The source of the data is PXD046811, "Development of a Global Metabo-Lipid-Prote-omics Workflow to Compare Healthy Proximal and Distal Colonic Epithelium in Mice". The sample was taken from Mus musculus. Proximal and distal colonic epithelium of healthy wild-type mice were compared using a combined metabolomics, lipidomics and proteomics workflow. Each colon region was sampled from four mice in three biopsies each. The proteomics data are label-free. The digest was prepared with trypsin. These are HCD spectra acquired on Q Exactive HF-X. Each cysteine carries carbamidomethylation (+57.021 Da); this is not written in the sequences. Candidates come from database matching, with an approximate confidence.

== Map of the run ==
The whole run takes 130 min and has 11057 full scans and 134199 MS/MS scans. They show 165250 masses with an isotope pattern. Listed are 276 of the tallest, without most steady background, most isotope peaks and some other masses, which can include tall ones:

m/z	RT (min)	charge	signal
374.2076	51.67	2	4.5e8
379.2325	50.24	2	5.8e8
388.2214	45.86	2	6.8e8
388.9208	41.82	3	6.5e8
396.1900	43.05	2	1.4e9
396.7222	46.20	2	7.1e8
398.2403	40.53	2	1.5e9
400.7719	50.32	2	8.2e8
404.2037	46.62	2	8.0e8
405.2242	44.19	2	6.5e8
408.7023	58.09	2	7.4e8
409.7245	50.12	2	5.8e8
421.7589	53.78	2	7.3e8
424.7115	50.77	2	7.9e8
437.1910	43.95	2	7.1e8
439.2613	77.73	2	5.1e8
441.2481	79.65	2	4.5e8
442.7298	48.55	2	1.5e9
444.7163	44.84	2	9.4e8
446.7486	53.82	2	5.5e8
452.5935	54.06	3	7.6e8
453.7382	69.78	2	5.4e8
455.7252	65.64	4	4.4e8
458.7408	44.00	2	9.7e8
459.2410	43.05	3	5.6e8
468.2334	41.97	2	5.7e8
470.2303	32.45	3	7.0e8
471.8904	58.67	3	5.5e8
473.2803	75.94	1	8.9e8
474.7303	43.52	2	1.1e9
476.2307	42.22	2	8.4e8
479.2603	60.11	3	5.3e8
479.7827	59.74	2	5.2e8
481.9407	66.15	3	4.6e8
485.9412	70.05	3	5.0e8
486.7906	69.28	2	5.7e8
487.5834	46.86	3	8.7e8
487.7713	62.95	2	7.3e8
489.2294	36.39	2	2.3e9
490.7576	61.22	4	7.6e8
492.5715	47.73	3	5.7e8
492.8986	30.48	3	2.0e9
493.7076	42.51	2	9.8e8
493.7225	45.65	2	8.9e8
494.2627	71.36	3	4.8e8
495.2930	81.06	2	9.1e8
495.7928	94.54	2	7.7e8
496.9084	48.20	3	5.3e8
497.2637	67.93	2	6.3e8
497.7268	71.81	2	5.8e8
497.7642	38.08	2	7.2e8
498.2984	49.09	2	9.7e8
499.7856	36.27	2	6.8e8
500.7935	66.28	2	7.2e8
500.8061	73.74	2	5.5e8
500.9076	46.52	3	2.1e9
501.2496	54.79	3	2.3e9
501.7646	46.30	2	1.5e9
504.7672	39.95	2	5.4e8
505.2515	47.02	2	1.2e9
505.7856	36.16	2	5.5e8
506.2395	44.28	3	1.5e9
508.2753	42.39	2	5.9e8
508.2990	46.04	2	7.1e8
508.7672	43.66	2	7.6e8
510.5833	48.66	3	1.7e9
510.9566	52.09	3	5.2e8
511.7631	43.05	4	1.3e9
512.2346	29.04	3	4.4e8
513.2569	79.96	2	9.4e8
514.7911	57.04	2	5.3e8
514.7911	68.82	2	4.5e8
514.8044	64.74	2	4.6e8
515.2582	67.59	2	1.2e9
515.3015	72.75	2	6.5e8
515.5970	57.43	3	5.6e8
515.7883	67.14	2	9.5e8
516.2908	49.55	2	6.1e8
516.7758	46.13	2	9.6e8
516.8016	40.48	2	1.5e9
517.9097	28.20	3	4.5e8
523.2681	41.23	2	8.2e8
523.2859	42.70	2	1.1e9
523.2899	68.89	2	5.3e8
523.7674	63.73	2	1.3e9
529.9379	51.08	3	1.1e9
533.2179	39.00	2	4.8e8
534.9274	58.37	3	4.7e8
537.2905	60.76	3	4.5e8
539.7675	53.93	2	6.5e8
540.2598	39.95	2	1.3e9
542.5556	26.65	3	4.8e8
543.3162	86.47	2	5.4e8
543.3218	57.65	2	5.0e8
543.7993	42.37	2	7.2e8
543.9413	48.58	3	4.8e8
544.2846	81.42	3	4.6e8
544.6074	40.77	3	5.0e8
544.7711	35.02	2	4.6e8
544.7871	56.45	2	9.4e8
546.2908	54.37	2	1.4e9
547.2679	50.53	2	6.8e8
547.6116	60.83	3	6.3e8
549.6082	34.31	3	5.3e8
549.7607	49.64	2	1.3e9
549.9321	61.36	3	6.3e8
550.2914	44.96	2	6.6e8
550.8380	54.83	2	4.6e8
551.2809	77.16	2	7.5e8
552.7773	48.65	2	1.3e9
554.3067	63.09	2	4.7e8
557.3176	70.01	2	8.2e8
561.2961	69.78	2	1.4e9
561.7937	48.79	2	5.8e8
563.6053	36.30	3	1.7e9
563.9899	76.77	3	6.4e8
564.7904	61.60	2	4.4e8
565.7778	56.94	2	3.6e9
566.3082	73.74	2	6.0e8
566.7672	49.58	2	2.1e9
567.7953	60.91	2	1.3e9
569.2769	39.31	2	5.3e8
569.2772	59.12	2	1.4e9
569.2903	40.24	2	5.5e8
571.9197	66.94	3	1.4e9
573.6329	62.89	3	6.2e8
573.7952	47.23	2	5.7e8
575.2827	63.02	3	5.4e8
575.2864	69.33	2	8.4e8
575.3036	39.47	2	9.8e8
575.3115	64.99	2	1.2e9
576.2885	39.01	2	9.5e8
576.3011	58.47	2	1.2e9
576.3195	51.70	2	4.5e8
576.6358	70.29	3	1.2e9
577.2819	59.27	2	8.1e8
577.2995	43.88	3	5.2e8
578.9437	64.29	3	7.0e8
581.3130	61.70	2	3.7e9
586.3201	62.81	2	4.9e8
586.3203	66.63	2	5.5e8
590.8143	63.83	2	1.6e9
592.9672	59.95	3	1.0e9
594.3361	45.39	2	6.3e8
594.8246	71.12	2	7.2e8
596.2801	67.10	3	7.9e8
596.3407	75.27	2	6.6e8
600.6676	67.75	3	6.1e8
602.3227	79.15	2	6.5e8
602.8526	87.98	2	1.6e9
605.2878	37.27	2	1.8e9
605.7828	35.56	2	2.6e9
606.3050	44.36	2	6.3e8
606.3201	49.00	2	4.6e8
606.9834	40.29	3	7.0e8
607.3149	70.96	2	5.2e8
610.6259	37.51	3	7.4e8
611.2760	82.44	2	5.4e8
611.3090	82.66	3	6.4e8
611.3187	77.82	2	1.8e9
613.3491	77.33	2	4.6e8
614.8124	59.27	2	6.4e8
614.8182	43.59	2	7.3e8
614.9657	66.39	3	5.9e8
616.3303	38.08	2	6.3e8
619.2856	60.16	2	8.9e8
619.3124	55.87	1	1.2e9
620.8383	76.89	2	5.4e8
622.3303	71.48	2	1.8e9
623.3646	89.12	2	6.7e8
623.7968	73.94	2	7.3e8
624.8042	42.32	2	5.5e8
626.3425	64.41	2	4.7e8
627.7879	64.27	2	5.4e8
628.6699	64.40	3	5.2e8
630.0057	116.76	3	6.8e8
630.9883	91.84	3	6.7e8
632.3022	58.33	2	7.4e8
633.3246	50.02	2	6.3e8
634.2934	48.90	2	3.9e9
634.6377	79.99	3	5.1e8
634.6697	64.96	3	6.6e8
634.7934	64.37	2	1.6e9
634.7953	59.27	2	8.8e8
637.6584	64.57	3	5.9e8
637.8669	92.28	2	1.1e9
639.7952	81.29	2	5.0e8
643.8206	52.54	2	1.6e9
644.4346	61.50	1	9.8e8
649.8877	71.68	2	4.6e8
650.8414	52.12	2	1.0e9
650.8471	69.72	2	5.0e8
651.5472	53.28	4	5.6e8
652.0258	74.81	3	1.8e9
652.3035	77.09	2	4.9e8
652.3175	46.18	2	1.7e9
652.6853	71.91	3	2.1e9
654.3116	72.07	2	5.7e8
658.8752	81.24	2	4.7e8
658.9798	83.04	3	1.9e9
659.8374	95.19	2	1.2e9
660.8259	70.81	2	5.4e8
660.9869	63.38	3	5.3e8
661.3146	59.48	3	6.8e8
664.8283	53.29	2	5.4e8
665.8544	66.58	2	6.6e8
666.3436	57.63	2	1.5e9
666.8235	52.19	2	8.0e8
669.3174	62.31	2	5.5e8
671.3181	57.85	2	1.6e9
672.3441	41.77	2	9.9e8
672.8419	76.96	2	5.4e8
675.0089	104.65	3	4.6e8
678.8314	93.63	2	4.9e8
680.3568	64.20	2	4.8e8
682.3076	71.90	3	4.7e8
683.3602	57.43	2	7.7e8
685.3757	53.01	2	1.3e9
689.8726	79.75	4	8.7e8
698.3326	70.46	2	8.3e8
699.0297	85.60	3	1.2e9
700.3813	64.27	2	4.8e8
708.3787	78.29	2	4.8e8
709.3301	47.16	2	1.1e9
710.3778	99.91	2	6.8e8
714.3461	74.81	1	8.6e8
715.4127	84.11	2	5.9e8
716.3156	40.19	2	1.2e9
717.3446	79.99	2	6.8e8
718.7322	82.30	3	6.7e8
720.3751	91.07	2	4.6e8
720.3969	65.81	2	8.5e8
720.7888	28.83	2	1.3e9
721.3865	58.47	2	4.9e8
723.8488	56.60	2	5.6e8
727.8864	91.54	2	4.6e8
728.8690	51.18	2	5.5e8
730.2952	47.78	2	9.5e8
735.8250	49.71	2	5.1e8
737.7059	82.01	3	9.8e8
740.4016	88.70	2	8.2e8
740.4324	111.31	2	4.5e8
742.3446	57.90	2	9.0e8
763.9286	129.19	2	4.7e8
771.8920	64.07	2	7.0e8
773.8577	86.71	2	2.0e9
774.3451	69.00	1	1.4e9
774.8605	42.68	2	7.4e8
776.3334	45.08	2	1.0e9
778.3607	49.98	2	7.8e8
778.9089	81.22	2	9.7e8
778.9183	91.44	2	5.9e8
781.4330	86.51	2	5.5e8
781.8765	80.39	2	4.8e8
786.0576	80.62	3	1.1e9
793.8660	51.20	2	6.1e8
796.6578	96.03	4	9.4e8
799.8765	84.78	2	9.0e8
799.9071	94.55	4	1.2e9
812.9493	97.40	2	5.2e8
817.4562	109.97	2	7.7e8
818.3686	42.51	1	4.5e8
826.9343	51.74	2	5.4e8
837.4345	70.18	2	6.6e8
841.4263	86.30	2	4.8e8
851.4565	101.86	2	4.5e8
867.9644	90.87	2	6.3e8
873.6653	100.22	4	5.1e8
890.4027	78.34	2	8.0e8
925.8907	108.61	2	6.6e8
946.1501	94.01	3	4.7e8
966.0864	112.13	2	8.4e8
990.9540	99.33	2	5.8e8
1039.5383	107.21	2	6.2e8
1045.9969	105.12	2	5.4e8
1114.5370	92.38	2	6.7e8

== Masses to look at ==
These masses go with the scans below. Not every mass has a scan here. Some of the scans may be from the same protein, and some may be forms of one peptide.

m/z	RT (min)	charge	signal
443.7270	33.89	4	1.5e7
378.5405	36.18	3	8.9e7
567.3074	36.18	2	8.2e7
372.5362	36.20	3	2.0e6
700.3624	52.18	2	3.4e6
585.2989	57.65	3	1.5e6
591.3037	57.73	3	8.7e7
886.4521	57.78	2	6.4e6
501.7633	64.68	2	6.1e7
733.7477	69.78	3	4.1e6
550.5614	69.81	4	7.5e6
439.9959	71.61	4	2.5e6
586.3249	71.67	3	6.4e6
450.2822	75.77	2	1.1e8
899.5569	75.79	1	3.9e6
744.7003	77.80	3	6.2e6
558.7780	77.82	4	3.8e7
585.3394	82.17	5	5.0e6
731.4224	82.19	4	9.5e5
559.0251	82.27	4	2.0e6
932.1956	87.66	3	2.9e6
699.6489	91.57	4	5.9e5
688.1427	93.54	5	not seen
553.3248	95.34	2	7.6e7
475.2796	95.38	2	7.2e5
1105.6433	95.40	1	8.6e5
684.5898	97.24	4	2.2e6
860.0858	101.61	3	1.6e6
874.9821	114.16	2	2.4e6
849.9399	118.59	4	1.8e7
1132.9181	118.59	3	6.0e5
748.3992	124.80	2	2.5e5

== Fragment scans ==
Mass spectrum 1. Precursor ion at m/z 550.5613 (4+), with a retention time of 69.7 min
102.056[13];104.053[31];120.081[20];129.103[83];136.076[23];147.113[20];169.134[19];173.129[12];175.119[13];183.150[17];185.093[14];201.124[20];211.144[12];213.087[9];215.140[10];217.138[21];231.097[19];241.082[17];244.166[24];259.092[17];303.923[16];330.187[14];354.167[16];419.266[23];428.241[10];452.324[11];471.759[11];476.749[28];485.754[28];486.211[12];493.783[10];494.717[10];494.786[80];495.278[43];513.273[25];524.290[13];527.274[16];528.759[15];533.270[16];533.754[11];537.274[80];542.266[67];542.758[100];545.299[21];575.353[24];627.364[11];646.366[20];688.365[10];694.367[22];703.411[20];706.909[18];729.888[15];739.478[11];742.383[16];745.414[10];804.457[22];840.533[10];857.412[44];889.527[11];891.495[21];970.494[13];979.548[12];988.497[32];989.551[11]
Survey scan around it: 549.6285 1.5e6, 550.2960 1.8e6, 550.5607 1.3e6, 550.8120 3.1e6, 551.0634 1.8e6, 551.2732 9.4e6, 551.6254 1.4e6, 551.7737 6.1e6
Proposed peptide: EELSSLKPILTPSTGAGVGSKK
Confidence in the match: 0.90
Peak labels:
| m/z | ion |
|---|---|
| 102.056 | a1 |
| 129.103 | y1-18 |
| 147.113 | y1 |
| 231.097 | a2 |
| 241.082 | b2-18 |
| 259.092 | b2 |
| 330.187 | y11^3 |
| 354.167 | b3-18 |
| 419.266 | y4 |
| 452.324 | int(LKPI) |
| 545.299 | y12^2 |
| 575.353 | y6 |
| 646.366 | b12-17^2 |
| 703.411 | y8 |
| 706.909 | y15^2 |
| 804.457 | y9 |
| 891.495 | y10 |
| 979.548 | b9-18 |

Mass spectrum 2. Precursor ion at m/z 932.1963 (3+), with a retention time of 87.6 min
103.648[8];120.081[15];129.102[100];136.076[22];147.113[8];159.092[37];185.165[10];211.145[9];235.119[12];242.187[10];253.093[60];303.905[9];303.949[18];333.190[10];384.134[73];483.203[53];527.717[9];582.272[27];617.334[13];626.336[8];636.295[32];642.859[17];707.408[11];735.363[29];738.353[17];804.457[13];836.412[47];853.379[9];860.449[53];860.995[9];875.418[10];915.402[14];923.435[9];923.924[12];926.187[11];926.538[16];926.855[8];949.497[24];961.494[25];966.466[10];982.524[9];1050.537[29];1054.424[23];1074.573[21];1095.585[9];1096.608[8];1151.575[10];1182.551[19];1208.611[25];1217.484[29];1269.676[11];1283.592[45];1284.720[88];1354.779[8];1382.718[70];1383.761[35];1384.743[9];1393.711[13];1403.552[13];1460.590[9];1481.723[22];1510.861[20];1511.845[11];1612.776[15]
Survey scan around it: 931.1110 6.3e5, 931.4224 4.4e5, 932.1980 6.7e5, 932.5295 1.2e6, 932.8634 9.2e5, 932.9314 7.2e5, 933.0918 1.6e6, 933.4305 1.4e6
Proposed peptide: VIQLNREELSSLKPILTPSTGAGVGSK
Confidence in the match: 0.90
Peak labels:
| m/z | ion |
|---|---|
| 129.102 | y1-18 |
| 147.113 | y1 |
| 185.165 | a2 |
| 626.336 | b11-18^2 |
| 642.859 | y14^2 |
| 707.408 | b6-17 |
| 804.457 | b14^2 |
| 860.449 | y10 |
| 860.995 | b15^2 |
| 926.187 | parent-18^3 |
| 961.494 | y11 |
| 982.524 | b8 |
| 1074.573 | y12 |
| 1269.676 | b11 |
| 1284.720 | y14 |
| 1510.861 | b13 |
Apparently also in the isolation window: DHMVVTSELDFGNSWK (2+, m/z 932.93): b2 253.093, y2 333.190, b3 384.134, b4 483.203, b5 582.272, y6 738.353, y7 853.379, y8 966.466, y11 1283.592, y13 1481.723

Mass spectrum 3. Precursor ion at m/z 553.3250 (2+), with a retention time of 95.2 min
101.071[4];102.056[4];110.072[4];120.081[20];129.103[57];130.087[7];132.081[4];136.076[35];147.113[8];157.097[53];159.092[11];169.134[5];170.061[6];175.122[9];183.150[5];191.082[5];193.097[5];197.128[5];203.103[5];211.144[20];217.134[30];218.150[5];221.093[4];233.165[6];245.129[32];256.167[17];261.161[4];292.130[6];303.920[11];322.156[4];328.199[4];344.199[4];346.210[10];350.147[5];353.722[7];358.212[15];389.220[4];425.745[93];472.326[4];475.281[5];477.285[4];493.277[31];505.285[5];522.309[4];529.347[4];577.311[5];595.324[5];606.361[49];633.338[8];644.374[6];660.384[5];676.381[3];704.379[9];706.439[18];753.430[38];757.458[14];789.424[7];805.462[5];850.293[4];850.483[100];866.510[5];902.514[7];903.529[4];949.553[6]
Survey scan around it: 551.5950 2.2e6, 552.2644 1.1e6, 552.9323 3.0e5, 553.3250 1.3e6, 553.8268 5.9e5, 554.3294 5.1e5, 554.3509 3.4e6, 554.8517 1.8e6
Proposed peptide: GVVPFIFQAK
Confidence in the match: 0.99
Peak labels:
| m/z | ion |
|---|---|
| 101.071 | imm(Q) |
| 120.081 | imm(F) |
| 129.103 | a2 |
| 130.087 | y1-17 |
| 147.113 | y1 |
| 157.097 | b2 |
| 169.134 | int(VP-28) |
| 197.128 | int(VP) |
| 217.134 | int(PF-28) |
| 218.150 | y2 |
| 233.165 | int(FI-28) |
| 245.129 | int(PF) |
| 256.167 | b3 |
| 261.161 | int(FI) |
| 328.199 | y3-18 |
| 344.199 | int(VPF) |
| 346.210 | y3 |
| 358.212 | int(PFI) |
| 389.220 | int(IFQ) |
| 425.745 | y7^2 |
| 475.281 | y8^2 |
| 493.277 | y4 |
| 505.285 | int(PFIF) |
| 606.361 | y5 |
| 633.338 | int(PFIFQ) |
| 704.379 | int(PFIFQA) |
| 753.430 | y6 |
| 850.483 | y7 |
| 949.553 | y8 |

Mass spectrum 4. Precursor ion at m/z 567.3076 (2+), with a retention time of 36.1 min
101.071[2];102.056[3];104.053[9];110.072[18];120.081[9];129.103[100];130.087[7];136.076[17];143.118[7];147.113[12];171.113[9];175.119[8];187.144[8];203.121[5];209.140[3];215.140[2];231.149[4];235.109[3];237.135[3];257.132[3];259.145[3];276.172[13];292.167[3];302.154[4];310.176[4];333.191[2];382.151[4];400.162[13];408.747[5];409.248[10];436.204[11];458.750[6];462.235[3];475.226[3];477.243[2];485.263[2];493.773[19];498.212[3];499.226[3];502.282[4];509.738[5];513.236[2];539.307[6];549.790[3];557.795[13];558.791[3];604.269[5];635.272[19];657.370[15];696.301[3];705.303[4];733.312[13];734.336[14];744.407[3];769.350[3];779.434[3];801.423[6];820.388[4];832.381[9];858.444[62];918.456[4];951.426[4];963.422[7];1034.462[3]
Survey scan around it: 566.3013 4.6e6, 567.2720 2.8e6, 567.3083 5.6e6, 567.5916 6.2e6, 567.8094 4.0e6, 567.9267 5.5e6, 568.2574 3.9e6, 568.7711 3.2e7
Proposed peptide: FKGGSPLNTGR
Confidence in the match: 0.99
Peak labels:
| m/z | ion |
|---|---|
| 120.081 | imm(F) |
| 175.119 | y1 |
| 259.145 | b2-17 |
| 276.172 | b2 |
| 333.191 | b3 |
| 477.243 | b5 |
| 485.263 | y10-17^2 |
| 493.773 | y10^2 |
| 558.791 | parent-17^2 |
| 657.370 | y6 |
| 744.407 | y7 |
| 801.423 | b8 |
| 858.444 | y9 |

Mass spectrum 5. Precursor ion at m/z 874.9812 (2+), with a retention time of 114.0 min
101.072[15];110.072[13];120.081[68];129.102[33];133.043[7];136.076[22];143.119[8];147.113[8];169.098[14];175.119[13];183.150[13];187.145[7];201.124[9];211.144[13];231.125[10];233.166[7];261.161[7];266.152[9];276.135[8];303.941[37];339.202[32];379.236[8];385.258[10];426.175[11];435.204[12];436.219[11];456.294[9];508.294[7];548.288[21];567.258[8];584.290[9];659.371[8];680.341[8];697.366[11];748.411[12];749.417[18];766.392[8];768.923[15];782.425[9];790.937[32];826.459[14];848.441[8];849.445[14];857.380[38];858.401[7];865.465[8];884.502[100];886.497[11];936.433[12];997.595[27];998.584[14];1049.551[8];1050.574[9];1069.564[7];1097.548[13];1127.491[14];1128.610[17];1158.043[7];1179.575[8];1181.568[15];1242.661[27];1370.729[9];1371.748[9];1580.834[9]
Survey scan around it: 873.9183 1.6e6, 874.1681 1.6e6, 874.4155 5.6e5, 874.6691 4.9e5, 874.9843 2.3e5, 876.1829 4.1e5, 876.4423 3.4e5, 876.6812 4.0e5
Proposed peptide: PAPLQNMLPSLMAPLR
Confidence in the match: 0.99
Peak labels:
| m/z | ion |
|---|---|
| 101.072 | imm(Q) |
| 169.098 | b2 |
| 175.119 | y1 |
| 266.152 | b3 |
| 339.202 | int(PLQ) |
| 379.236 | b4 |
| 385.258 | y3 |
| 456.294 | y4 |
| 584.290 | int(PLQNM) |
| 782.425 | y14-17^2 |
| 790.937 | y14^2 |
| 826.459 | y15^2 |
| 848.441 | b8-17 |
| 865.465 | b8 |
| 884.502 | y8 |
| 997.595 | y9 |
| 1049.551 | b10 |
| 1242.661 | y11 |
| 1370.729 | y12 |

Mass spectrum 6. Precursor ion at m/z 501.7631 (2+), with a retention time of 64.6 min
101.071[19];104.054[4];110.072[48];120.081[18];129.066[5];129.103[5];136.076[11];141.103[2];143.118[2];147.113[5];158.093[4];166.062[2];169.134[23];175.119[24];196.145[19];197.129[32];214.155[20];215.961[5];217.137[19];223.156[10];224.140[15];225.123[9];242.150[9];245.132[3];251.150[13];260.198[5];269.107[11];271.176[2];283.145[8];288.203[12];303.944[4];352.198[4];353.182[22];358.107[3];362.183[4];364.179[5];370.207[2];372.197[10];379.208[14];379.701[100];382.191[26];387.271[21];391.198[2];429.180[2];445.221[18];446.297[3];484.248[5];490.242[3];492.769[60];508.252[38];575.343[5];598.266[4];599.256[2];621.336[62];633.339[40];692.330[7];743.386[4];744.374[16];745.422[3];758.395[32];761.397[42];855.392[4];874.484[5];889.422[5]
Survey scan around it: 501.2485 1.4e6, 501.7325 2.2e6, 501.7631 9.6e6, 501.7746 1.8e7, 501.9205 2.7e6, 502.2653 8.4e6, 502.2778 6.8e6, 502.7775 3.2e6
Proposed peptide: LMHLEFGR
Confidence in the match: 0.99
Peak labels:
| m/z | ion |
|---|---|
| 104.054 | imm(M) |
| 110.072 | imm(H) |
| 120.081 | imm(F) |
| 158.093 | y1-17 |
| 175.119 | y1 |
| 217.137 | a2 |
| 223.156 | int(HL-28) |
| 245.132 | b2 |
| 251.150 | int(HL) |
| 269.107 | int(MH) |
| 362.183 | y3-17 |
| 364.179 | b3-18 |
| 379.208 | y3 |
| 379.701 | y6^2 |
| 382.191 | b3 |
| 445.221 | y7^2 |
| 490.242 | y4-18 |
| 508.252 | y4 |
| 621.336 | y5 |
| 758.395 | y6 |
Apparently also in the isolation window: QLQMDVIR (2+, m/z 501.77): b2 242.150, y2 288.203, b3 370.207, y3 387.271, y5 633.339, y6 761.397, y7 874.484

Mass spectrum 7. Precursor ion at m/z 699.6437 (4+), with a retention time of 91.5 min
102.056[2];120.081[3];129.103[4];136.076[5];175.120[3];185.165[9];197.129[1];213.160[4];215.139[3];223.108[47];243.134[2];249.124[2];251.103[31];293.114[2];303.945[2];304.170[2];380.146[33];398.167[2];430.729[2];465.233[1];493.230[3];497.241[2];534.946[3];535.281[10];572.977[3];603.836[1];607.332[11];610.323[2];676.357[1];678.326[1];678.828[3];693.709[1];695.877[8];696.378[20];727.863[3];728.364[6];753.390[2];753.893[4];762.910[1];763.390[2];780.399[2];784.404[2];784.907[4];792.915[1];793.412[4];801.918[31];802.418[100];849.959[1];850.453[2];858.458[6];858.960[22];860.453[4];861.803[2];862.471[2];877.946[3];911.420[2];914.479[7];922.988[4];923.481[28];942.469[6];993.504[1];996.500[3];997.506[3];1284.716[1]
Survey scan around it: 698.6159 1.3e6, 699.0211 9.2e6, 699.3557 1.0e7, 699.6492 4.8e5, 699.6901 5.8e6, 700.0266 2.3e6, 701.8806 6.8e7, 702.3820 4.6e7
Proposed peptide: VIQLN[Deamidated]REELSSLKPILTPSTGAGVGSK
Confidence in the match: 0.50
Alternative assignments: VIQ[Deamidated]LNREELSSLKPILTPSTGAGVGSK [0.05]; anything else [0.45]
These differ only in where the modification sits.
Peak labels, assuming the first:
| m/z | ion |
|---|---|
| 102.056 | imm(E) |
| 129.103 | y1-18 |
| 185.165 | a2 |
| 213.160 | b2 |
| 430.729 | y10^2 |
| 676.357 | y8 |
| 763.390 | y9 |
| 860.453 | y10 |
| 861.803 | y25^3 |
| 1284.716 | y14 |

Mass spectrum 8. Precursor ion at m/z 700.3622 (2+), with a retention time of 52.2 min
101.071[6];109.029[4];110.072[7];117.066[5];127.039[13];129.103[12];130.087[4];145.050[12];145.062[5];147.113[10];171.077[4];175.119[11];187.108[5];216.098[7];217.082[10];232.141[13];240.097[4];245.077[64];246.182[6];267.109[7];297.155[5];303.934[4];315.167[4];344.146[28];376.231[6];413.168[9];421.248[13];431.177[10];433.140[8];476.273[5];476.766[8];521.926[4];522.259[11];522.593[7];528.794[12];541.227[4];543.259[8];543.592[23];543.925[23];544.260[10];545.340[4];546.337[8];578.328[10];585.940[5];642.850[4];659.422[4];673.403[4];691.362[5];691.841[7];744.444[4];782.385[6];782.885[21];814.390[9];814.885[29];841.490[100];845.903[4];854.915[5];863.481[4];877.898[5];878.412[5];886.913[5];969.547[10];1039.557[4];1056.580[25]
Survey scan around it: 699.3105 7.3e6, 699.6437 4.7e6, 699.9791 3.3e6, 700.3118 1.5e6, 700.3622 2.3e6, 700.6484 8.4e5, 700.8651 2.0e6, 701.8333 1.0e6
Proposed peptide: DEVSQPAQELKR
Confidence in the match: 0.99
Peak labels:
| m/z | ion |
|---|---|
| 101.071 | imm(Q) |
| 175.119 | y1 |
| 187.108 | int(VS) |
| 216.098 | int(SQ) |
| 217.082 | a2 |
| 245.077 | b2 |
| 297.155 | int(QPA) |
| 315.167 | int(VSQ) |
| 344.146 | b3 |
| 413.168 | b4-18 |
| 421.248 | y7^2 |
| 431.177 | b4 |
| 476.273 | y8-18^2 |
| 476.766 | y8-17^2 |
| 528.794 | y9^2 |
| 541.227 | b5-18 |
| 545.340 | y4 |
| 578.328 | y10^2 |
| 642.850 | y11^2 |
| 673.403 | y5 |
| 691.362 | parent-18^2 |
| 841.490 | y7 |
| 969.547 | y8 |
| 1039.557 | y9-17 |
| 1056.580 | y9 |

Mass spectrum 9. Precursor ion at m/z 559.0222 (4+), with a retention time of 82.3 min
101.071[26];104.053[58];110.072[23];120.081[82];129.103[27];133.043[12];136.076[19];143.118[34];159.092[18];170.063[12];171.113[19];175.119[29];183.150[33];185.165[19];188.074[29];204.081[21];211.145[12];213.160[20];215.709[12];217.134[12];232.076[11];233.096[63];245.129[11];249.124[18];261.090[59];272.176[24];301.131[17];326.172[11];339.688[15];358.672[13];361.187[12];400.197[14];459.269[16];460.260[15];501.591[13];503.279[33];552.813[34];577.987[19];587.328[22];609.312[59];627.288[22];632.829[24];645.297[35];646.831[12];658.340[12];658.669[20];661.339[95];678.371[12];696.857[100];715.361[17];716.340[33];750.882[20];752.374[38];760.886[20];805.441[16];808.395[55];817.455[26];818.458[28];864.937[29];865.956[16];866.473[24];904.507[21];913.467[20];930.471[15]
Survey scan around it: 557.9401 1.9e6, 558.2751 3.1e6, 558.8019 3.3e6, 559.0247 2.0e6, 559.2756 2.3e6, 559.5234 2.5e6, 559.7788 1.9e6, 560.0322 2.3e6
Proposed peptide: MEFPLN[Deamidated]AHFSKDEVQNAVR
Confidence in the match: 0.98
Peak labels:
| m/z | ion |
|---|---|
| 101.071 | imm(Q) |
| 104.053 | imm(M) |
| 110.072 | imm(H) |
| 120.081 | imm(F) |
| 175.119 | y1 |
| 233.096 | a2 |
| 261.090 | b2 |
| 326.172 | int(PLN[Deamidated]) |
| 459.269 | y4 |
| 587.328 | y5 |
| 609.312 | y16^3 |
| 646.831 | y11^2 |
| 658.340 | y17^3 |
| 658.669 | y17^3 isotope |
| 715.361 | y12^2 |
| 750.882 | y13^2 |
| 808.395 | y14^2 |
| 864.937 | y15^2 |
| 913.467 | y16^2 |
| 930.471 | y8 |

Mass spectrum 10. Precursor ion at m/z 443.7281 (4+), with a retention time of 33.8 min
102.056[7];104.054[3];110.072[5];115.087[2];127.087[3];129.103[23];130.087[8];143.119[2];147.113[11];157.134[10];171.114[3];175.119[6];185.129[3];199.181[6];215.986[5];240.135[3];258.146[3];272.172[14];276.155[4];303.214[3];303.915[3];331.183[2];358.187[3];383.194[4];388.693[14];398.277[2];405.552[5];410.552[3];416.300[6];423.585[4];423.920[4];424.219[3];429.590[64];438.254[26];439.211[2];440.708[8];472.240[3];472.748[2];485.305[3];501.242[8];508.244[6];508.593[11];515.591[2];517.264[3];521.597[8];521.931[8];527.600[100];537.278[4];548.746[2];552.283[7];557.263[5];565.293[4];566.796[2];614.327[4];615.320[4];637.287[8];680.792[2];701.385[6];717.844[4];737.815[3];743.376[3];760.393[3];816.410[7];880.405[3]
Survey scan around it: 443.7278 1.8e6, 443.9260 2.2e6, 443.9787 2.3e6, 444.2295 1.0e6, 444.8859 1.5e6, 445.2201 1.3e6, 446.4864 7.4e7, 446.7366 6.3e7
Proposed peptide: NIDRTDLQTITNDPR
Confidence in the match: 0.90
Peak labels:
| m/z | ion |
|---|---|
| 175.119 | y1 |
| 272.172 | y2 |
| 358.187 | y6^2 |
| 472.748 | y8^2 |
| 501.242 | y4 |
| 515.591 | y13^3 |
| 816.410 | y7 |

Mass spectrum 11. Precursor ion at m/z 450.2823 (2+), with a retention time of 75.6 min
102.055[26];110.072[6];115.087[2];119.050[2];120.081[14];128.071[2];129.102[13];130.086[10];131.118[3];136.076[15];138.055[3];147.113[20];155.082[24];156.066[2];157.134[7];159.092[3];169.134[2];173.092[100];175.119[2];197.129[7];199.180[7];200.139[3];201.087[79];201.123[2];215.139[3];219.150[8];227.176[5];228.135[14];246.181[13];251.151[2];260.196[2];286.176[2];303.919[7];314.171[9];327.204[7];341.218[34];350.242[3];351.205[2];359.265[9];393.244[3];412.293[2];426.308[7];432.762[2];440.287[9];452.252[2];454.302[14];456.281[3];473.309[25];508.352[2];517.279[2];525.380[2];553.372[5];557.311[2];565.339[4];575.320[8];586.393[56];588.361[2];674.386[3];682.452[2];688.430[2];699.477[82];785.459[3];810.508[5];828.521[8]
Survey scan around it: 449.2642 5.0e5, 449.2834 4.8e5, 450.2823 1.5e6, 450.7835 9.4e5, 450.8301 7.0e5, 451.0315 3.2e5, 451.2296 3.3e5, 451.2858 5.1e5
Proposed peptide: AEILNLVK
Confidence in the match: 0.99
Peak labels:
| m/z | ion |
|---|---|
| 102.055 | imm(E) |
| 129.102 | y1-18 |
| 130.086 | y1-17 |
| 147.113 | y1 |
| 173.092 | a2 |
| 199.180 | int(IL-28) |
| 200.139 | int(LN-28) |
| 201.087 | b2 |
| 227.176 | int(IL) |
| 228.135 | int(LN) |
| 246.181 | y2 |
| 286.176 | a3 |
| 314.171 | b3 |
| 327.204 | int(NLV) |
| 341.218 | int(ILN) |
| 350.242 | y6^2 |
| 359.265 | y3 |
| 440.287 | int(LNLV) |
| 454.302 | int(ILNL) |
| 456.281 | y4-17 |
| 473.309 | y4 |
| 586.393 | y5 |
| 682.452 | y6-17 |
| 699.477 | y6 |
| 810.508 | y7-18 |
| 828.521 | y7 |

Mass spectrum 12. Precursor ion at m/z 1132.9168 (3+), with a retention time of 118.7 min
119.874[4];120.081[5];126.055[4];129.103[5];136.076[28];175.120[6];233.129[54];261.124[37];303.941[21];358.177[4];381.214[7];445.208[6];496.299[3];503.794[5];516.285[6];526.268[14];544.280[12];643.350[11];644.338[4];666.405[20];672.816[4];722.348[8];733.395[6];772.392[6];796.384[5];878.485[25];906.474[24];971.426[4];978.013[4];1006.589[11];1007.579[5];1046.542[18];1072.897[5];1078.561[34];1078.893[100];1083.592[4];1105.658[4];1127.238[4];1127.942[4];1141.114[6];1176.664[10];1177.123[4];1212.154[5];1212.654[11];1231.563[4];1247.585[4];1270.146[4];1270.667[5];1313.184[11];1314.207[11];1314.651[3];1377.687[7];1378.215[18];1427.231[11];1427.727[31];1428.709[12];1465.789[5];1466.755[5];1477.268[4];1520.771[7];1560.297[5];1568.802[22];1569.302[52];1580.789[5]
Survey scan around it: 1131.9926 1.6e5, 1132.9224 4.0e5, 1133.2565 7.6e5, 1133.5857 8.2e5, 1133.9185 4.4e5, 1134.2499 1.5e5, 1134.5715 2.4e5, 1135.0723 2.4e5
Proposed peptide: YPPSVVESDAADIVFLIDSSDAVKPDGIAHIR
Confidence in the match: 0.99
Peak labels:
| m/z | ion |
|---|---|
| 120.081 | imm(F) |
| 136.076 | imm(Y) |
| 175.120 | y1 |
| 233.129 | a2 |
| 261.124 | b2 |
| 358.177 | b3 |
| 381.214 | int(PPSV) |
| 445.208 | b4 |
| 496.299 | y4 |
| 503.794 | y9^2 |
| 516.285 | a5 |
| 526.268 | b5-18 |
| 544.280 | b5 |
| 643.350 | b6 |
| 666.405 | y6 |
| 733.395 | y14^2 |
| 772.392 | b7 |
| 878.485 | y8 |
| 1006.589 | y9 |
| 1078.561 | y31^3 |
| 1078.893 | y31^3 isotope |
| 1083.592 | y20^2 |
| 1105.658 | y10 |
| 1127.238 | parent-17^3 |
| 1141.114 | y21^2 |
| 1176.664 | y11 |
| 1212.154 | y23^2 |
| 1212.654 | y23^2 isotope |
| 1231.563 | b12 |
| 1313.184 | y25^2 |
| 1377.687 | y26^2 |
| 1427.231 | y27^2 |
| 1427.727 | y27^2 isotope |
| 1465.789 | y14 |
| 1560.297 | y30-17^2 |
| 1568.802 | y30^2 |
| 1569.302 | y30^2 isotope |
| 1580.789 | y15 |

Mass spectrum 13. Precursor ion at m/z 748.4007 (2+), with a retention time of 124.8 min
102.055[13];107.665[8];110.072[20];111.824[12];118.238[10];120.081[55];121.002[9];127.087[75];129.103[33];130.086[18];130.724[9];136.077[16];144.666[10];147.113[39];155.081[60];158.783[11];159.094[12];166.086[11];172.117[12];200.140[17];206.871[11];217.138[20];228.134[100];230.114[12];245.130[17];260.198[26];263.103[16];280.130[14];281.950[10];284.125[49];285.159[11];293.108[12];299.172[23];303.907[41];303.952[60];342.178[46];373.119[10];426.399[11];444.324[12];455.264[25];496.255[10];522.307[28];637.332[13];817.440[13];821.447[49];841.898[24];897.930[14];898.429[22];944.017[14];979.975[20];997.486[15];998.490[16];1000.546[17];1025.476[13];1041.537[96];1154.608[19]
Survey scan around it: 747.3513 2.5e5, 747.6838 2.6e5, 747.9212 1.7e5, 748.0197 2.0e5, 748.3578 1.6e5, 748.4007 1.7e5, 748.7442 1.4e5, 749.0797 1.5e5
Proposed peptide: [Carbamyl]-ALNLGYALDYALR
Confidence in the match: 0.85
Alternative assignments: anything else [0.15]
Peak labels:
| m/z | ion |
|---|---|
| 136.077 | imm(Y) |
| 200.140 | a2 |
| 228.134 | b2 |
| 285.159 | int(NLG) |
| 342.178 | b3 |
| 455.264 | b4 |
| 522.307 | y4 |
| 637.332 | y5 |
| 821.447 | y7 |
| 1041.537 | y9 |
| 1154.608 | y10 |

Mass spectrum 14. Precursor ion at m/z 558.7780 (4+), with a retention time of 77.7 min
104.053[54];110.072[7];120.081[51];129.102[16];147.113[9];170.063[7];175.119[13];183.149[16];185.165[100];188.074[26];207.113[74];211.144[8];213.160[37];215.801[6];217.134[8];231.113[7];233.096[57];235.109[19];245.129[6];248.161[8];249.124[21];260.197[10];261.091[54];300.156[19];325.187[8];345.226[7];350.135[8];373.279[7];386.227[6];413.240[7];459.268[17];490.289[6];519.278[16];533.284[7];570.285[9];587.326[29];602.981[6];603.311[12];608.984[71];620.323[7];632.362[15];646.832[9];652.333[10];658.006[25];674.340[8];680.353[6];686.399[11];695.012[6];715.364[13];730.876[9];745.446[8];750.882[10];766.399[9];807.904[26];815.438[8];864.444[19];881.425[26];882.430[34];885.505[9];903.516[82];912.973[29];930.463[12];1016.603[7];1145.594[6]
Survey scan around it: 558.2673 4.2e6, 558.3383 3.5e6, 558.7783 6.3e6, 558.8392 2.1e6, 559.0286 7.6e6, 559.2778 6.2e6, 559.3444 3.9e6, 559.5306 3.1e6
Compared with scan 9, the neutral mass is about 0.98 Da lighter. Recurring here: scan 9's b2, y1, y4, y5, y8, y11^2, y12^2 and y13^2. Shifted by that mass, divided by the ion's charge: scan 9's y14^2 to 807.904, y15^2 to 864.444, y16^2 to 912.973, y16^3 to 608.984, y17^3 to 658.006.
Proposed peptide: MEFPLNAHFSKDEVQNAVR
Confidence in the match: 0.99
Peak labels:
| m/z | ion |
|---|---|
| 104.053 | imm(M) |
| 110.072 | imm(H) |
| 120.081 | imm(F) |
| 175.119 | y1 |
| 183.149 | int(PL-28) |
| 211.144 | int(PL) |
| 217.134 | int(FP-28) |
| 233.096 | a2 |
| 245.129 | int(FP) |
| 261.091 | b2 |
| 325.187 | int(PLN) |
| 345.226 | y3 |
| 459.268 | y4 |
| 533.284 | int(PLNAH) |
| 587.326 | y5 |
| 608.984 | y16^3 |
| 646.832 | y11^2 |
| 658.006 | y17^3 |
| 680.353 | int(PLNAHF) |
| 686.399 | y6 |
| 715.364 | y12^2 |
| 750.882 | y13^2 |
| 807.904 | y14^2 |
| 815.438 | y7 |
| 864.444 | y15^2 |
| 912.973 | y16^2 |
| 930.463 | y8 |
| 1145.594 | y10 |
Apparently also in the isolation window: SFDFEIETK (2+, m/z 558.27): y1 147.113, b2 235.109, y2 248.161, b3 350.135, y4 490.289, y6 766.399, y7 881.425

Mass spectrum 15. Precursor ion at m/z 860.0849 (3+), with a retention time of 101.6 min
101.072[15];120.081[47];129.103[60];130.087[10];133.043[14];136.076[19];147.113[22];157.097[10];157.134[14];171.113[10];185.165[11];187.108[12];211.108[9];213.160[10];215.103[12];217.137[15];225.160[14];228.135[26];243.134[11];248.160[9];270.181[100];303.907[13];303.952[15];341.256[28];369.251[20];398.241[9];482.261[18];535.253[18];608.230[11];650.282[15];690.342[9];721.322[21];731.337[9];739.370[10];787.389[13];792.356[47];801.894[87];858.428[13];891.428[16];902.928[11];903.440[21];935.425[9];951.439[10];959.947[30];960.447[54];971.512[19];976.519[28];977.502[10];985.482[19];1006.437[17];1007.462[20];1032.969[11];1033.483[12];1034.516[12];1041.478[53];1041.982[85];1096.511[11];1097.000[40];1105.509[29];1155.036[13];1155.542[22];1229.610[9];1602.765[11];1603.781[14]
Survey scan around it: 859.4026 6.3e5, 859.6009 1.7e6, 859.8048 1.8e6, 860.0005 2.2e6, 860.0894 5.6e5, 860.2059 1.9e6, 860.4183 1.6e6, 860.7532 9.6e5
Proposed peptide: VGLVQYNSDPTDEFFLRDFSTK
Confidence in the match: 0.90
Peak labels:
| m/z | ion |
|---|---|
| 101.072 | imm(Q) |
| 120.081 | imm(F) |
| 129.103 | a2 |
| 130.087 | y1-17 |
| 136.076 | imm(Y) |
| 147.113 | y1 |
| 157.097 | b2 |
| 171.113 | int(GL) |
| 185.165 | int(LV-28) |
| 213.160 | int(LV) |
| 228.135 | int(VQ) |
| 248.160 | y2 |
| 270.181 | b3 |
| 341.256 | a4 |
| 369.251 | b4 |
| 398.241 | int(GLVQ) |
| 482.261 | y4 |
| 801.894 | y13^2 |
| 902.928 | y15^2 |
| 951.439 | y16-17^2 |
| 959.947 | y16^2 |
| 960.447 | y16^2 isotope |
| 1032.969 | y17-17^2 |
| 1041.478 | y17^2 |
| 1041.982 | y17^2 isotope |
| 1096.511 | y18-18^2 |
| 1097.000 | y18-17^2 |
| 1105.509 | y18^2 |
| 1155.036 | y19^2 |
| 1155.542 | y19^2 isotope |
Apparently also in the isolation window: MIKPFFHSLCDKYSNVVFLEVDVDDCQDVAADCEVK (5+, m/z 859.40): y4 535.253, y5 650.282, y6 721.322, y7 792.356, y8 891.428

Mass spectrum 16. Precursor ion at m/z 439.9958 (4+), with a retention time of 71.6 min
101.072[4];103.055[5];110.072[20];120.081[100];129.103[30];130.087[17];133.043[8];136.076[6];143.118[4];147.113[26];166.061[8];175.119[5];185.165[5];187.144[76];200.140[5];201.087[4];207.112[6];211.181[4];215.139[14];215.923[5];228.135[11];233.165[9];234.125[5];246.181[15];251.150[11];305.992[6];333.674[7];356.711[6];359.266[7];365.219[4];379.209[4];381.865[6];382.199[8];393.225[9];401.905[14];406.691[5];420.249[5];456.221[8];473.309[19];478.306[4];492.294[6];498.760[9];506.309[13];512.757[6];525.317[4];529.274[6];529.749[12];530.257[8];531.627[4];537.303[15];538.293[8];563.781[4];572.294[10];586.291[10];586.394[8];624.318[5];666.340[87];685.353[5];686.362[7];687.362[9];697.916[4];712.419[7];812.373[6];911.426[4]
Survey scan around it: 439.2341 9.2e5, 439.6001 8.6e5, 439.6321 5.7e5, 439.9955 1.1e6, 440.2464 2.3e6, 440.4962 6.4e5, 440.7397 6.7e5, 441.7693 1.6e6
Compared with scan 11, the neutral mass is about 857.40 Da heavier. Shared peaks include scan 11's y1, y2, y3, y4 and y5.
Proposed peptide: FSEHQTKAEILNLVK
Confidence in the match: 0.99
Peak labels:
| m/z | ion |
|---|---|
| 101.072 | imm(Q) |
| 110.072 | imm(H) |
| 120.081 | imm(F) |
| 129.103 | y1-18 |
| 130.087 | y1-17 |
| 147.113 | y1 |
| 207.112 | a2 |
| 246.181 | y2 |
| 359.266 | y3 |
| 456.221 | b8-18^2 |
| 473.309 | y4 |
| 529.749 | b9^2 |
| 537.303 | y14^3 |
| 586.291 | b10^2 |
| 586.394 | y5 |

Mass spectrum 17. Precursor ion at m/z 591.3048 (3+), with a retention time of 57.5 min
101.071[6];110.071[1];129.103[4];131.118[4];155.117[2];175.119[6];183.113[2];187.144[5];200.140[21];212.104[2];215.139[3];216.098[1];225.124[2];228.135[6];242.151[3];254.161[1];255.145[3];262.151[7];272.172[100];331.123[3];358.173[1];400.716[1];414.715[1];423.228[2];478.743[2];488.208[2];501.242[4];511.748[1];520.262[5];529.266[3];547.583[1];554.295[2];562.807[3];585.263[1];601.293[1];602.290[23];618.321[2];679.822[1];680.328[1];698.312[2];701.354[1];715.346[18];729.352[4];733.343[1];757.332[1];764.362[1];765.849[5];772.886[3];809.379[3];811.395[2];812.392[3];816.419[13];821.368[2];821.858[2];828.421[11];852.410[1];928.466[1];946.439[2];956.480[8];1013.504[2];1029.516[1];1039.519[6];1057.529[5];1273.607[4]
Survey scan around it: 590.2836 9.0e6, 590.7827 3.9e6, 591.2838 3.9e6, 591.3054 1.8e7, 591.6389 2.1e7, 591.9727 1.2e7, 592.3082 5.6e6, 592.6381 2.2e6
The same neutral mass as scan 10, at another charge, but 24 min later. The peaks in common include scan 10's y1, y2, y4 and y7.
Proposed peptide: NIDRTDLQTITNDPR
Confidence in the match: 0.99
Peak labels:
| m/z | ion |
|---|---|
| 101.071 | imm(Q) |
| 175.119 | y1 |
| 187.144 | int(TI-28) |
| 200.140 | a2 |
| 215.139 | int(TI) |
| 216.098 | int(TN) |
| 228.135 | b2 |
| 242.151 | int(LQ) |
| 254.161 | y2-18 |
| 255.145 | y2-17 |
| 272.172 | y2 |
| 331.123 | int(TND) |
| 358.173 | b6^2 |
| 414.715 | b7^2 |
| 478.743 | b8^2 |
| 488.208 | int(DRTD) |
| 501.242 | y4 |
| 520.262 | b9-18^2 |
| 529.266 | b9^2 |
| 585.263 | y5-17 |
| 602.290 | y5 |
| 698.312 | b6-17 |
| 772.886 | y13^2 |
| 811.395 | b7-17 |
| 816.419 | y7 |
| 828.421 | b7 |
| 956.480 | b8 |
| 1039.519 | b9-18 |
| 1057.529 | b9 |

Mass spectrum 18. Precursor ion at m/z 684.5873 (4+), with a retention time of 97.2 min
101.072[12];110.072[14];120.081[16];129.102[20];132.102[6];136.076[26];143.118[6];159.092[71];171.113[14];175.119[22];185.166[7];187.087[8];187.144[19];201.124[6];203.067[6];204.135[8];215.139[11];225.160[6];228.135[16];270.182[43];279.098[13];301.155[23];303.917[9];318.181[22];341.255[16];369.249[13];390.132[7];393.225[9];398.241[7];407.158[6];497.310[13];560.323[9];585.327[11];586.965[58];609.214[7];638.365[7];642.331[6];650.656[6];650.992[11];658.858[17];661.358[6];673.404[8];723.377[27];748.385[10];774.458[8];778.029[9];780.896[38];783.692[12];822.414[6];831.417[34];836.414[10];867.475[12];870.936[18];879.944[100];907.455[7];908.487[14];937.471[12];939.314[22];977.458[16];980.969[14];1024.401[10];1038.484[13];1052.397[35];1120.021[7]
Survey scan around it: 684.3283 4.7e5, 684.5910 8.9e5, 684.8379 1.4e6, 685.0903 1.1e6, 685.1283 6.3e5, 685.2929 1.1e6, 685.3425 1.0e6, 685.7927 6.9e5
Relative to scan 15, the neutral mass is about 157.09 Da heavier. The peaks in common include that scan's b3 and b4. Moved by the same mass, divided by the ion's charge: that scan's y16^2 to 1038.484 (y17^2 here), y17^2 to 1120.021 (y18^2 here).
Proposed peptide: VGLVQYN[Deamidated]SDPTDEFFLRDFSTKR
Confidence in the match: 0.98
Peak labels:
| m/z | ion |
|---|---|
| 101.072 | imm(Q) |
| 120.081 | imm(F) |
| 129.102 | a2 |
| 136.076 | imm(Y) |
| 143.118 | int(GL-28) |
| 171.113 | int(GL) |
| 175.119 | y1 |
| 203.067 | int(N[Deamidated]S) |
| 228.135 | int(VQ) |
| 270.182 | b3 |
| 279.098 | int(YN[Deamidated]) |
| 341.255 | a4 |
| 369.249 | b4 |
| 398.241 | int(GLVQ) |
| 407.158 | int(QYN[Deamidated]) |
| 497.310 | b5 |
| 585.327 | y9^2 |
| 586.965 | y14^3 |
| 638.365 | y5 |
| 658.858 | y10^2 |
| 723.377 | y11^2 |
| 780.896 | y12^2 |
| 822.414 | y13-18^2 |
| 831.417 | y13^2 |
| 870.936 | y14-18^2 |
| 879.944 | y14^2 |
| 937.471 | y15^2 |
| 977.458 | b9 |
| 980.969 | y16^2 |
| 1038.484 | y17^2 |
| 1120.021 | y18^2 |

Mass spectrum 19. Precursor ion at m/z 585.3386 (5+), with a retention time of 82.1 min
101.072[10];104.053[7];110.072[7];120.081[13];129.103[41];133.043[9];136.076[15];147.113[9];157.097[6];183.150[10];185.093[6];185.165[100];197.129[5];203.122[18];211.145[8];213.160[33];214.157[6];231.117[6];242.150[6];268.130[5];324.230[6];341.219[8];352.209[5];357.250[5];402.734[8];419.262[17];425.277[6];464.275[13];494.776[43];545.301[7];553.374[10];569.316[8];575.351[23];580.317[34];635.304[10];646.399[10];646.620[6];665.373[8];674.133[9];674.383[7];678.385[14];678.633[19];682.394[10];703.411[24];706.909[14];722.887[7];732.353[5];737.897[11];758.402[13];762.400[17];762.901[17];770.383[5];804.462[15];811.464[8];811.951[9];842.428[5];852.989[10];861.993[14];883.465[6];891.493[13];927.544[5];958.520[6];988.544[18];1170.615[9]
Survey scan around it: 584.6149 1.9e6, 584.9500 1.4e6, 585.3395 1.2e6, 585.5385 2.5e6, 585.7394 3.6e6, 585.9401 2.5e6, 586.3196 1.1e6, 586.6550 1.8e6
Compared with scan 2, the neutral mass is about 128.09 Da heavier. Recurring here: that scan's y1. Shifted by that mass, divided by the ion's charge: scan 2's y10 to 988.544 (y11 here), y14^2 to 706.909 (y15^2 here).
Proposed peptide: VIQLNREELSSLKPILTPSTGAGVGSKK
Confidence in the match: 0.90
Peak labels:
| m/z | ion |
|---|---|
| 101.072 | imm(Q) |
| 129.103 | y1-18 |
| 147.113 | y1 |
| 157.097 | int(GV) |
| 183.150 | int(PI-28) |
| 185.093 | int(PS) |
| 185.165 | a2 |
| 211.145 | int(PI) |
| 213.160 | b2 |
| 214.157 | int(IQ-28) |
| 242.150 | int(IQ) |
| 324.230 | int(PIL) |
| 341.219 | b3 |
| 352.209 | y8^2 |
| 402.734 | y9^2 |
| 419.262 | y4 |
| 425.277 | int(PILT) |
| 494.776 | y11^2 |
| 545.301 | y12^2 |
| 575.351 | y6 |
| 703.411 | y8 |
| 706.909 | y15^2 |
| 804.462 | y9 |
| 891.493 | y10 |
| 988.544 | y11 |

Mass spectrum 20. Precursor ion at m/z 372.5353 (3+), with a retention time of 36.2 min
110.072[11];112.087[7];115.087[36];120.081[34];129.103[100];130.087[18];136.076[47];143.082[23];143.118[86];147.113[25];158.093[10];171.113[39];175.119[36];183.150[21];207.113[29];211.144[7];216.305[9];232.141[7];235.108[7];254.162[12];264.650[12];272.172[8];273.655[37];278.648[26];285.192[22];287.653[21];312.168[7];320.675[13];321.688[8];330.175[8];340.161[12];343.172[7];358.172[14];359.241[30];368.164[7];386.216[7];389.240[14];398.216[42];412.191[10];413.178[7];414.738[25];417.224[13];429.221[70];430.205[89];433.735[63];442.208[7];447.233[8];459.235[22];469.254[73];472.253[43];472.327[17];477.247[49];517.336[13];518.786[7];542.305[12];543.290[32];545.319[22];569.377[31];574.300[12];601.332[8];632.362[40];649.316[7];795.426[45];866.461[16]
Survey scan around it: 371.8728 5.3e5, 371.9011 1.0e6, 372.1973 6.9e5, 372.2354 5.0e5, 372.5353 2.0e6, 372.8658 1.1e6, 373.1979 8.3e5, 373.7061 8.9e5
Proposed peptide: FKGGSPLNT[Dehydrated]GR
Confidence in the match: 0.80
Alternative assignments: anything else [0.20]
Peak labels:
| m/z | ion |
|---|---|
| 112.087 | imm(R-17) |
| 120.081 | imm(F) |
| 158.093 | y3^2 |
| 175.119 | y1 |
| 232.141 | y2 |
| 278.648 | b6-18^2 |
| 287.653 | b6^2 |
| 330.175 | int(KGGS) |
| 412.191 | y4-17 |
| 429.221 | y4 |
| 433.735 | b9-18^2 |
| 459.235 | b5-18 |
| 477.247 | b5 |
| 542.305 | y5 |
| 574.300 | b6 |
| 866.461 | b9-18 |

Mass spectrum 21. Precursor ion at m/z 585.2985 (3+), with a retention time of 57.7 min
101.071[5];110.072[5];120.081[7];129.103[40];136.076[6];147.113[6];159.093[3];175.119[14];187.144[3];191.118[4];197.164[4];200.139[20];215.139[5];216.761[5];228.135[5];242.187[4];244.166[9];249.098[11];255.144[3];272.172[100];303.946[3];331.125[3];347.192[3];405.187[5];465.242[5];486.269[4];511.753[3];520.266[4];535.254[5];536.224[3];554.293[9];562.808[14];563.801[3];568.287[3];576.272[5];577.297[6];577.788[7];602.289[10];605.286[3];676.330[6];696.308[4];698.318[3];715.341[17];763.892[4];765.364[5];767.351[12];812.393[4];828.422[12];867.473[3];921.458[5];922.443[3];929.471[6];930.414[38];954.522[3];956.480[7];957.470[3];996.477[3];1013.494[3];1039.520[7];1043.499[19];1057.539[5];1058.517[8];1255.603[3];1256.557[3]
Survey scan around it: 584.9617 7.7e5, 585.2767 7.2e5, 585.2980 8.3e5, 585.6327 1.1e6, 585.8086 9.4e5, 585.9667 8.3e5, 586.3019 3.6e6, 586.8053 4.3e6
Compared with scan 17, the neutral mass is about 18.02 Da lighter. Recurring here: scan 17's b2, b7, b8, y1, y2 and y5. Moved by the same mass, divided by the ion's charge: scan 17's b9 to 1039.520, b9^2 to 520.266.
Proposed peptide: NIDRTDLQT[Dehydrated]ITNDPR
Confidence in the match: 0.85
Alternative assignments: anything else [0.15]
Peak labels:
| m/z | ion |
|---|---|
| 101.071 | imm(Q) |
| 175.119 | y1 |
| 187.144 | int(IT-28) |
| 200.139 | a2 |
| 215.139 | int(IT) |
| 228.135 | b2 |
| 255.144 | y2-17 |
| 272.172 | y2 |
| 331.125 | int(TND) |
| 486.269 | int(IDRT) |
| 511.753 | b9-17^2 |
| 520.266 | b9^2 |
| 568.287 | b10-17^2 |
| 602.289 | y5 |
| 698.318 | b6-17 |
| 715.341 | b6 |
| 828.422 | b7 |
| 956.480 | b8 |
| 1039.520 | b9 |

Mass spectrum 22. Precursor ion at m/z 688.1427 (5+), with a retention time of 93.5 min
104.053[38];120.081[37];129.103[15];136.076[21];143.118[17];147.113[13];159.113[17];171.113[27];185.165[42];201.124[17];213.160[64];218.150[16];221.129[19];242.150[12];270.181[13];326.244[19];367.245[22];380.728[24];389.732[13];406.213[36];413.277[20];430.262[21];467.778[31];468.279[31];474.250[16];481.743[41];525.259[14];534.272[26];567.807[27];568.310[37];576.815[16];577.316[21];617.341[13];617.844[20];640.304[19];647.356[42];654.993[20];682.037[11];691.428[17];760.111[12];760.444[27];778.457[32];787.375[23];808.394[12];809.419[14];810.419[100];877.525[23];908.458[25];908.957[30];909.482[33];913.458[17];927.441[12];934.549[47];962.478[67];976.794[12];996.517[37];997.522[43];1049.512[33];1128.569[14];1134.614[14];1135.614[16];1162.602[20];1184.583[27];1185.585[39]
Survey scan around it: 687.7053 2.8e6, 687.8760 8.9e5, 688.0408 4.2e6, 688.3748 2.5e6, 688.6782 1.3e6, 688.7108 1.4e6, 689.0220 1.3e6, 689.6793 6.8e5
Proposed peptide: VAVIQFSEDSKMEFPLN[Deamidated]AHFSKDEVQNAVR
Confidence in the match: 0.20
Alternative assignments: VAVIQFSEDSKMEFPLNAHFSKDEVQN[Deamidated]AVR [0.20]; anything else [0.60]
These differ only in where the modification sits.
Peak labels, assuming the first:
| m/z | ion |
|---|---|
| 104.053 | imm(M) |
| 120.081 | imm(F) |
| 143.118 | a2 |
| 171.113 | b2 |
| 270.181 | b3 |
| 808.394 | y14^2 |
| 913.458 | y16^2 |
| 1128.569 | y10-17 |

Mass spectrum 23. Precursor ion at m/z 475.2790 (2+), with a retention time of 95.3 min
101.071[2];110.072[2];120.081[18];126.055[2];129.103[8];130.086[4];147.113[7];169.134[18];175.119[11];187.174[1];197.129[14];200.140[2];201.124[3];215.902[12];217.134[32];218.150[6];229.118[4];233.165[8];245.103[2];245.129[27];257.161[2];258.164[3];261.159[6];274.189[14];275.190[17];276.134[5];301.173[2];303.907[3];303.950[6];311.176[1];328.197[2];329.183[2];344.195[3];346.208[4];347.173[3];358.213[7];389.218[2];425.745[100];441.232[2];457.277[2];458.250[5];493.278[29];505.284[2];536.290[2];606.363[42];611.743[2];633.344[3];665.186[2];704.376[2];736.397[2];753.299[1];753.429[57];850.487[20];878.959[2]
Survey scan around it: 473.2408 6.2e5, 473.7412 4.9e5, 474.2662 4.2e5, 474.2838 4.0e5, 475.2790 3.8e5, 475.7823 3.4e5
Against scan 3, this peptide measures about 156.09 Da lighter. Recurring here: that scan's y1, y2, y3, y4, y5, y6, y7 and y7^2.
Proposed peptide: VPFIFQAK
Confidence in the match: 0.99
Peak labels:
| m/z | ion |
|---|---|
| 101.071 | imm(Q) |
| 120.081 | imm(F) |
| 129.103 | y1-18 |
| 130.086 | y1-17 |
| 147.113 | y1 |
| 169.134 | a2 |
| 197.129 | b2 |
| 200.140 | y2-18 |
| 201.124 | y2-17 |
| 217.134 | int(PF-28) |
| 218.150 | y2 |
| 233.165 | int(FI-28) |
| 245.129 | int(PF) |
| 261.159 | int(FI) |
| 276.134 | int(FQ) |
| 328.197 | y3-18 |
| 329.183 | y3-17 |
| 344.195 | b3 |
| 346.208 | y3 |
| 347.173 | int(FQA) |
| 358.213 | int(PFI) |
| 389.218 | int(IFQ) |
| 425.745 | y7^2 |
| 457.277 | b4 |
| 493.278 | y4 |
| 505.284 | int(PFIF) |
| 536.290 | int(FIFQ) |
| 606.363 | y5 |
| 633.344 | int(PFIFQ) |
| 704.376 | int(PFIFQA) |
| 736.397 | y6-17 |
| 753.429 | y6 |
| 850.487 | y7 |

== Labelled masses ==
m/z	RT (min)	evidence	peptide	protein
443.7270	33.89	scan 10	NIDRTDLQTITNDPR	Col6a3
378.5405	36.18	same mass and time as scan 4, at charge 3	FKGGSPLNTGR	Col6a3
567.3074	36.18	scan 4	FKGGSPLNTGR	Col6a3
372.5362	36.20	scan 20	FKGGSPLNT[Dehydrated]GR (uncertain)	Col6a3, if the peptide is right
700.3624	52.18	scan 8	DEVSQPAQELKR	Col6a3
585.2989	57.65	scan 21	NIDRTDLQT[Dehydrated]ITNDPR	Col6a3
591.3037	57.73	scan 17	NIDRTDLQTITNDPR	Col6a3
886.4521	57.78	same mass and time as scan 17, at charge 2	NIDRTDLQTITNDPR	Col6a3
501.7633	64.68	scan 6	LMHLEFGR	Col6a3
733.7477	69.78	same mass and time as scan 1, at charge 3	EELSSLKPILTPSTGAGVGSKK	Col6a3
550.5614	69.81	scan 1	EELSSLKPILTPSTGAGVGSKK	Col6a3
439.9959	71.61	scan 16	FSEHQTKAEILNLVK	Col6a3
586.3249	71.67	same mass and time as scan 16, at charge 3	FSEHQTKAEILNLVK	Col6a3
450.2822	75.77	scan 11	AEILNLVK	Col6a3
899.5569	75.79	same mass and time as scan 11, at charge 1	AEILNLVK	Col6a3
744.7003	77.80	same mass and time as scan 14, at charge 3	MEFPLNAHFSKDEVQNAVR	Col6a3
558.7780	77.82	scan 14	MEFPLNAHFSKDEVQNAVR	Col6a3
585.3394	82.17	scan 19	VIQLNREELSSLKPILTPSTGAGVGSKK	Col6a3
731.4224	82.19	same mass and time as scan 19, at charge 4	VIQLNREELSSLKPILTPSTGAGVGSKK	Col6a3
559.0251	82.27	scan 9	MEFPLN[Deamidated]AHFSKDEVQNAVR	Col6a3
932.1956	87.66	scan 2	VIQLNREELSSLKPILTPSTGAGVGSK	Col6a3
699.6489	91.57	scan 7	VIQLN[Deamidated]REELSSLKPILTPSTGAGVGSK (only a guess)	Col6a3, if the peptide is right
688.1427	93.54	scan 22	VAVIQFSEDSKMEFPLN[Deamidated]AHFSKDEVQNAVR (only a guess)	Col6a3, if the peptide is right
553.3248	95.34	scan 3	GVVPFIFQAK	Col6a3
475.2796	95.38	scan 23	VPFIFQAK	Col6a3
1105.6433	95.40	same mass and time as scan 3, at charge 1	GVVPFIFQAK	Col6a3
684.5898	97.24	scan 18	VGLVQYN[Deamidated]SDPTDEFFLRDFSTKR	Col6a3
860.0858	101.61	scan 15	VGLVQYNSDPTDEFFLRDFSTK	Col6a3
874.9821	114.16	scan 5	PAPLQNMLPSLMAPLR	Col6a3
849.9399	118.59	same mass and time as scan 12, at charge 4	YPPSVVESDAADIVFLIDSSDAVKPDGIAHIR	Col6a3
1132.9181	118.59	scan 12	YPPSVVESDAADIVFLIDSSDAVKPDGIAHIR	Col6a3
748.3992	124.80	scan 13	[Carbamyl]-ALNLGYALDYALR	Col6a3

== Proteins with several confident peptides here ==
- Scans 1, 2, 3, 4, 5, 6, 8, 9, 10, 11, 12, 13, 14, 15, 16, 17, 18, 19, 21 and 23: 17 peptides of Collagen alpha-3(VI) chain (Col6a3, E9PWQ3). These scans cover residues 562-573, 609-624, 889-903, 912-924, 966-975, 1202-1229, 1279-1297, 1422-1453, 1505-1515, 1574-1588, 1675-1697 and 1988-1995 of its 3284 residues. Scans 7, 20 and 22 may belong here too.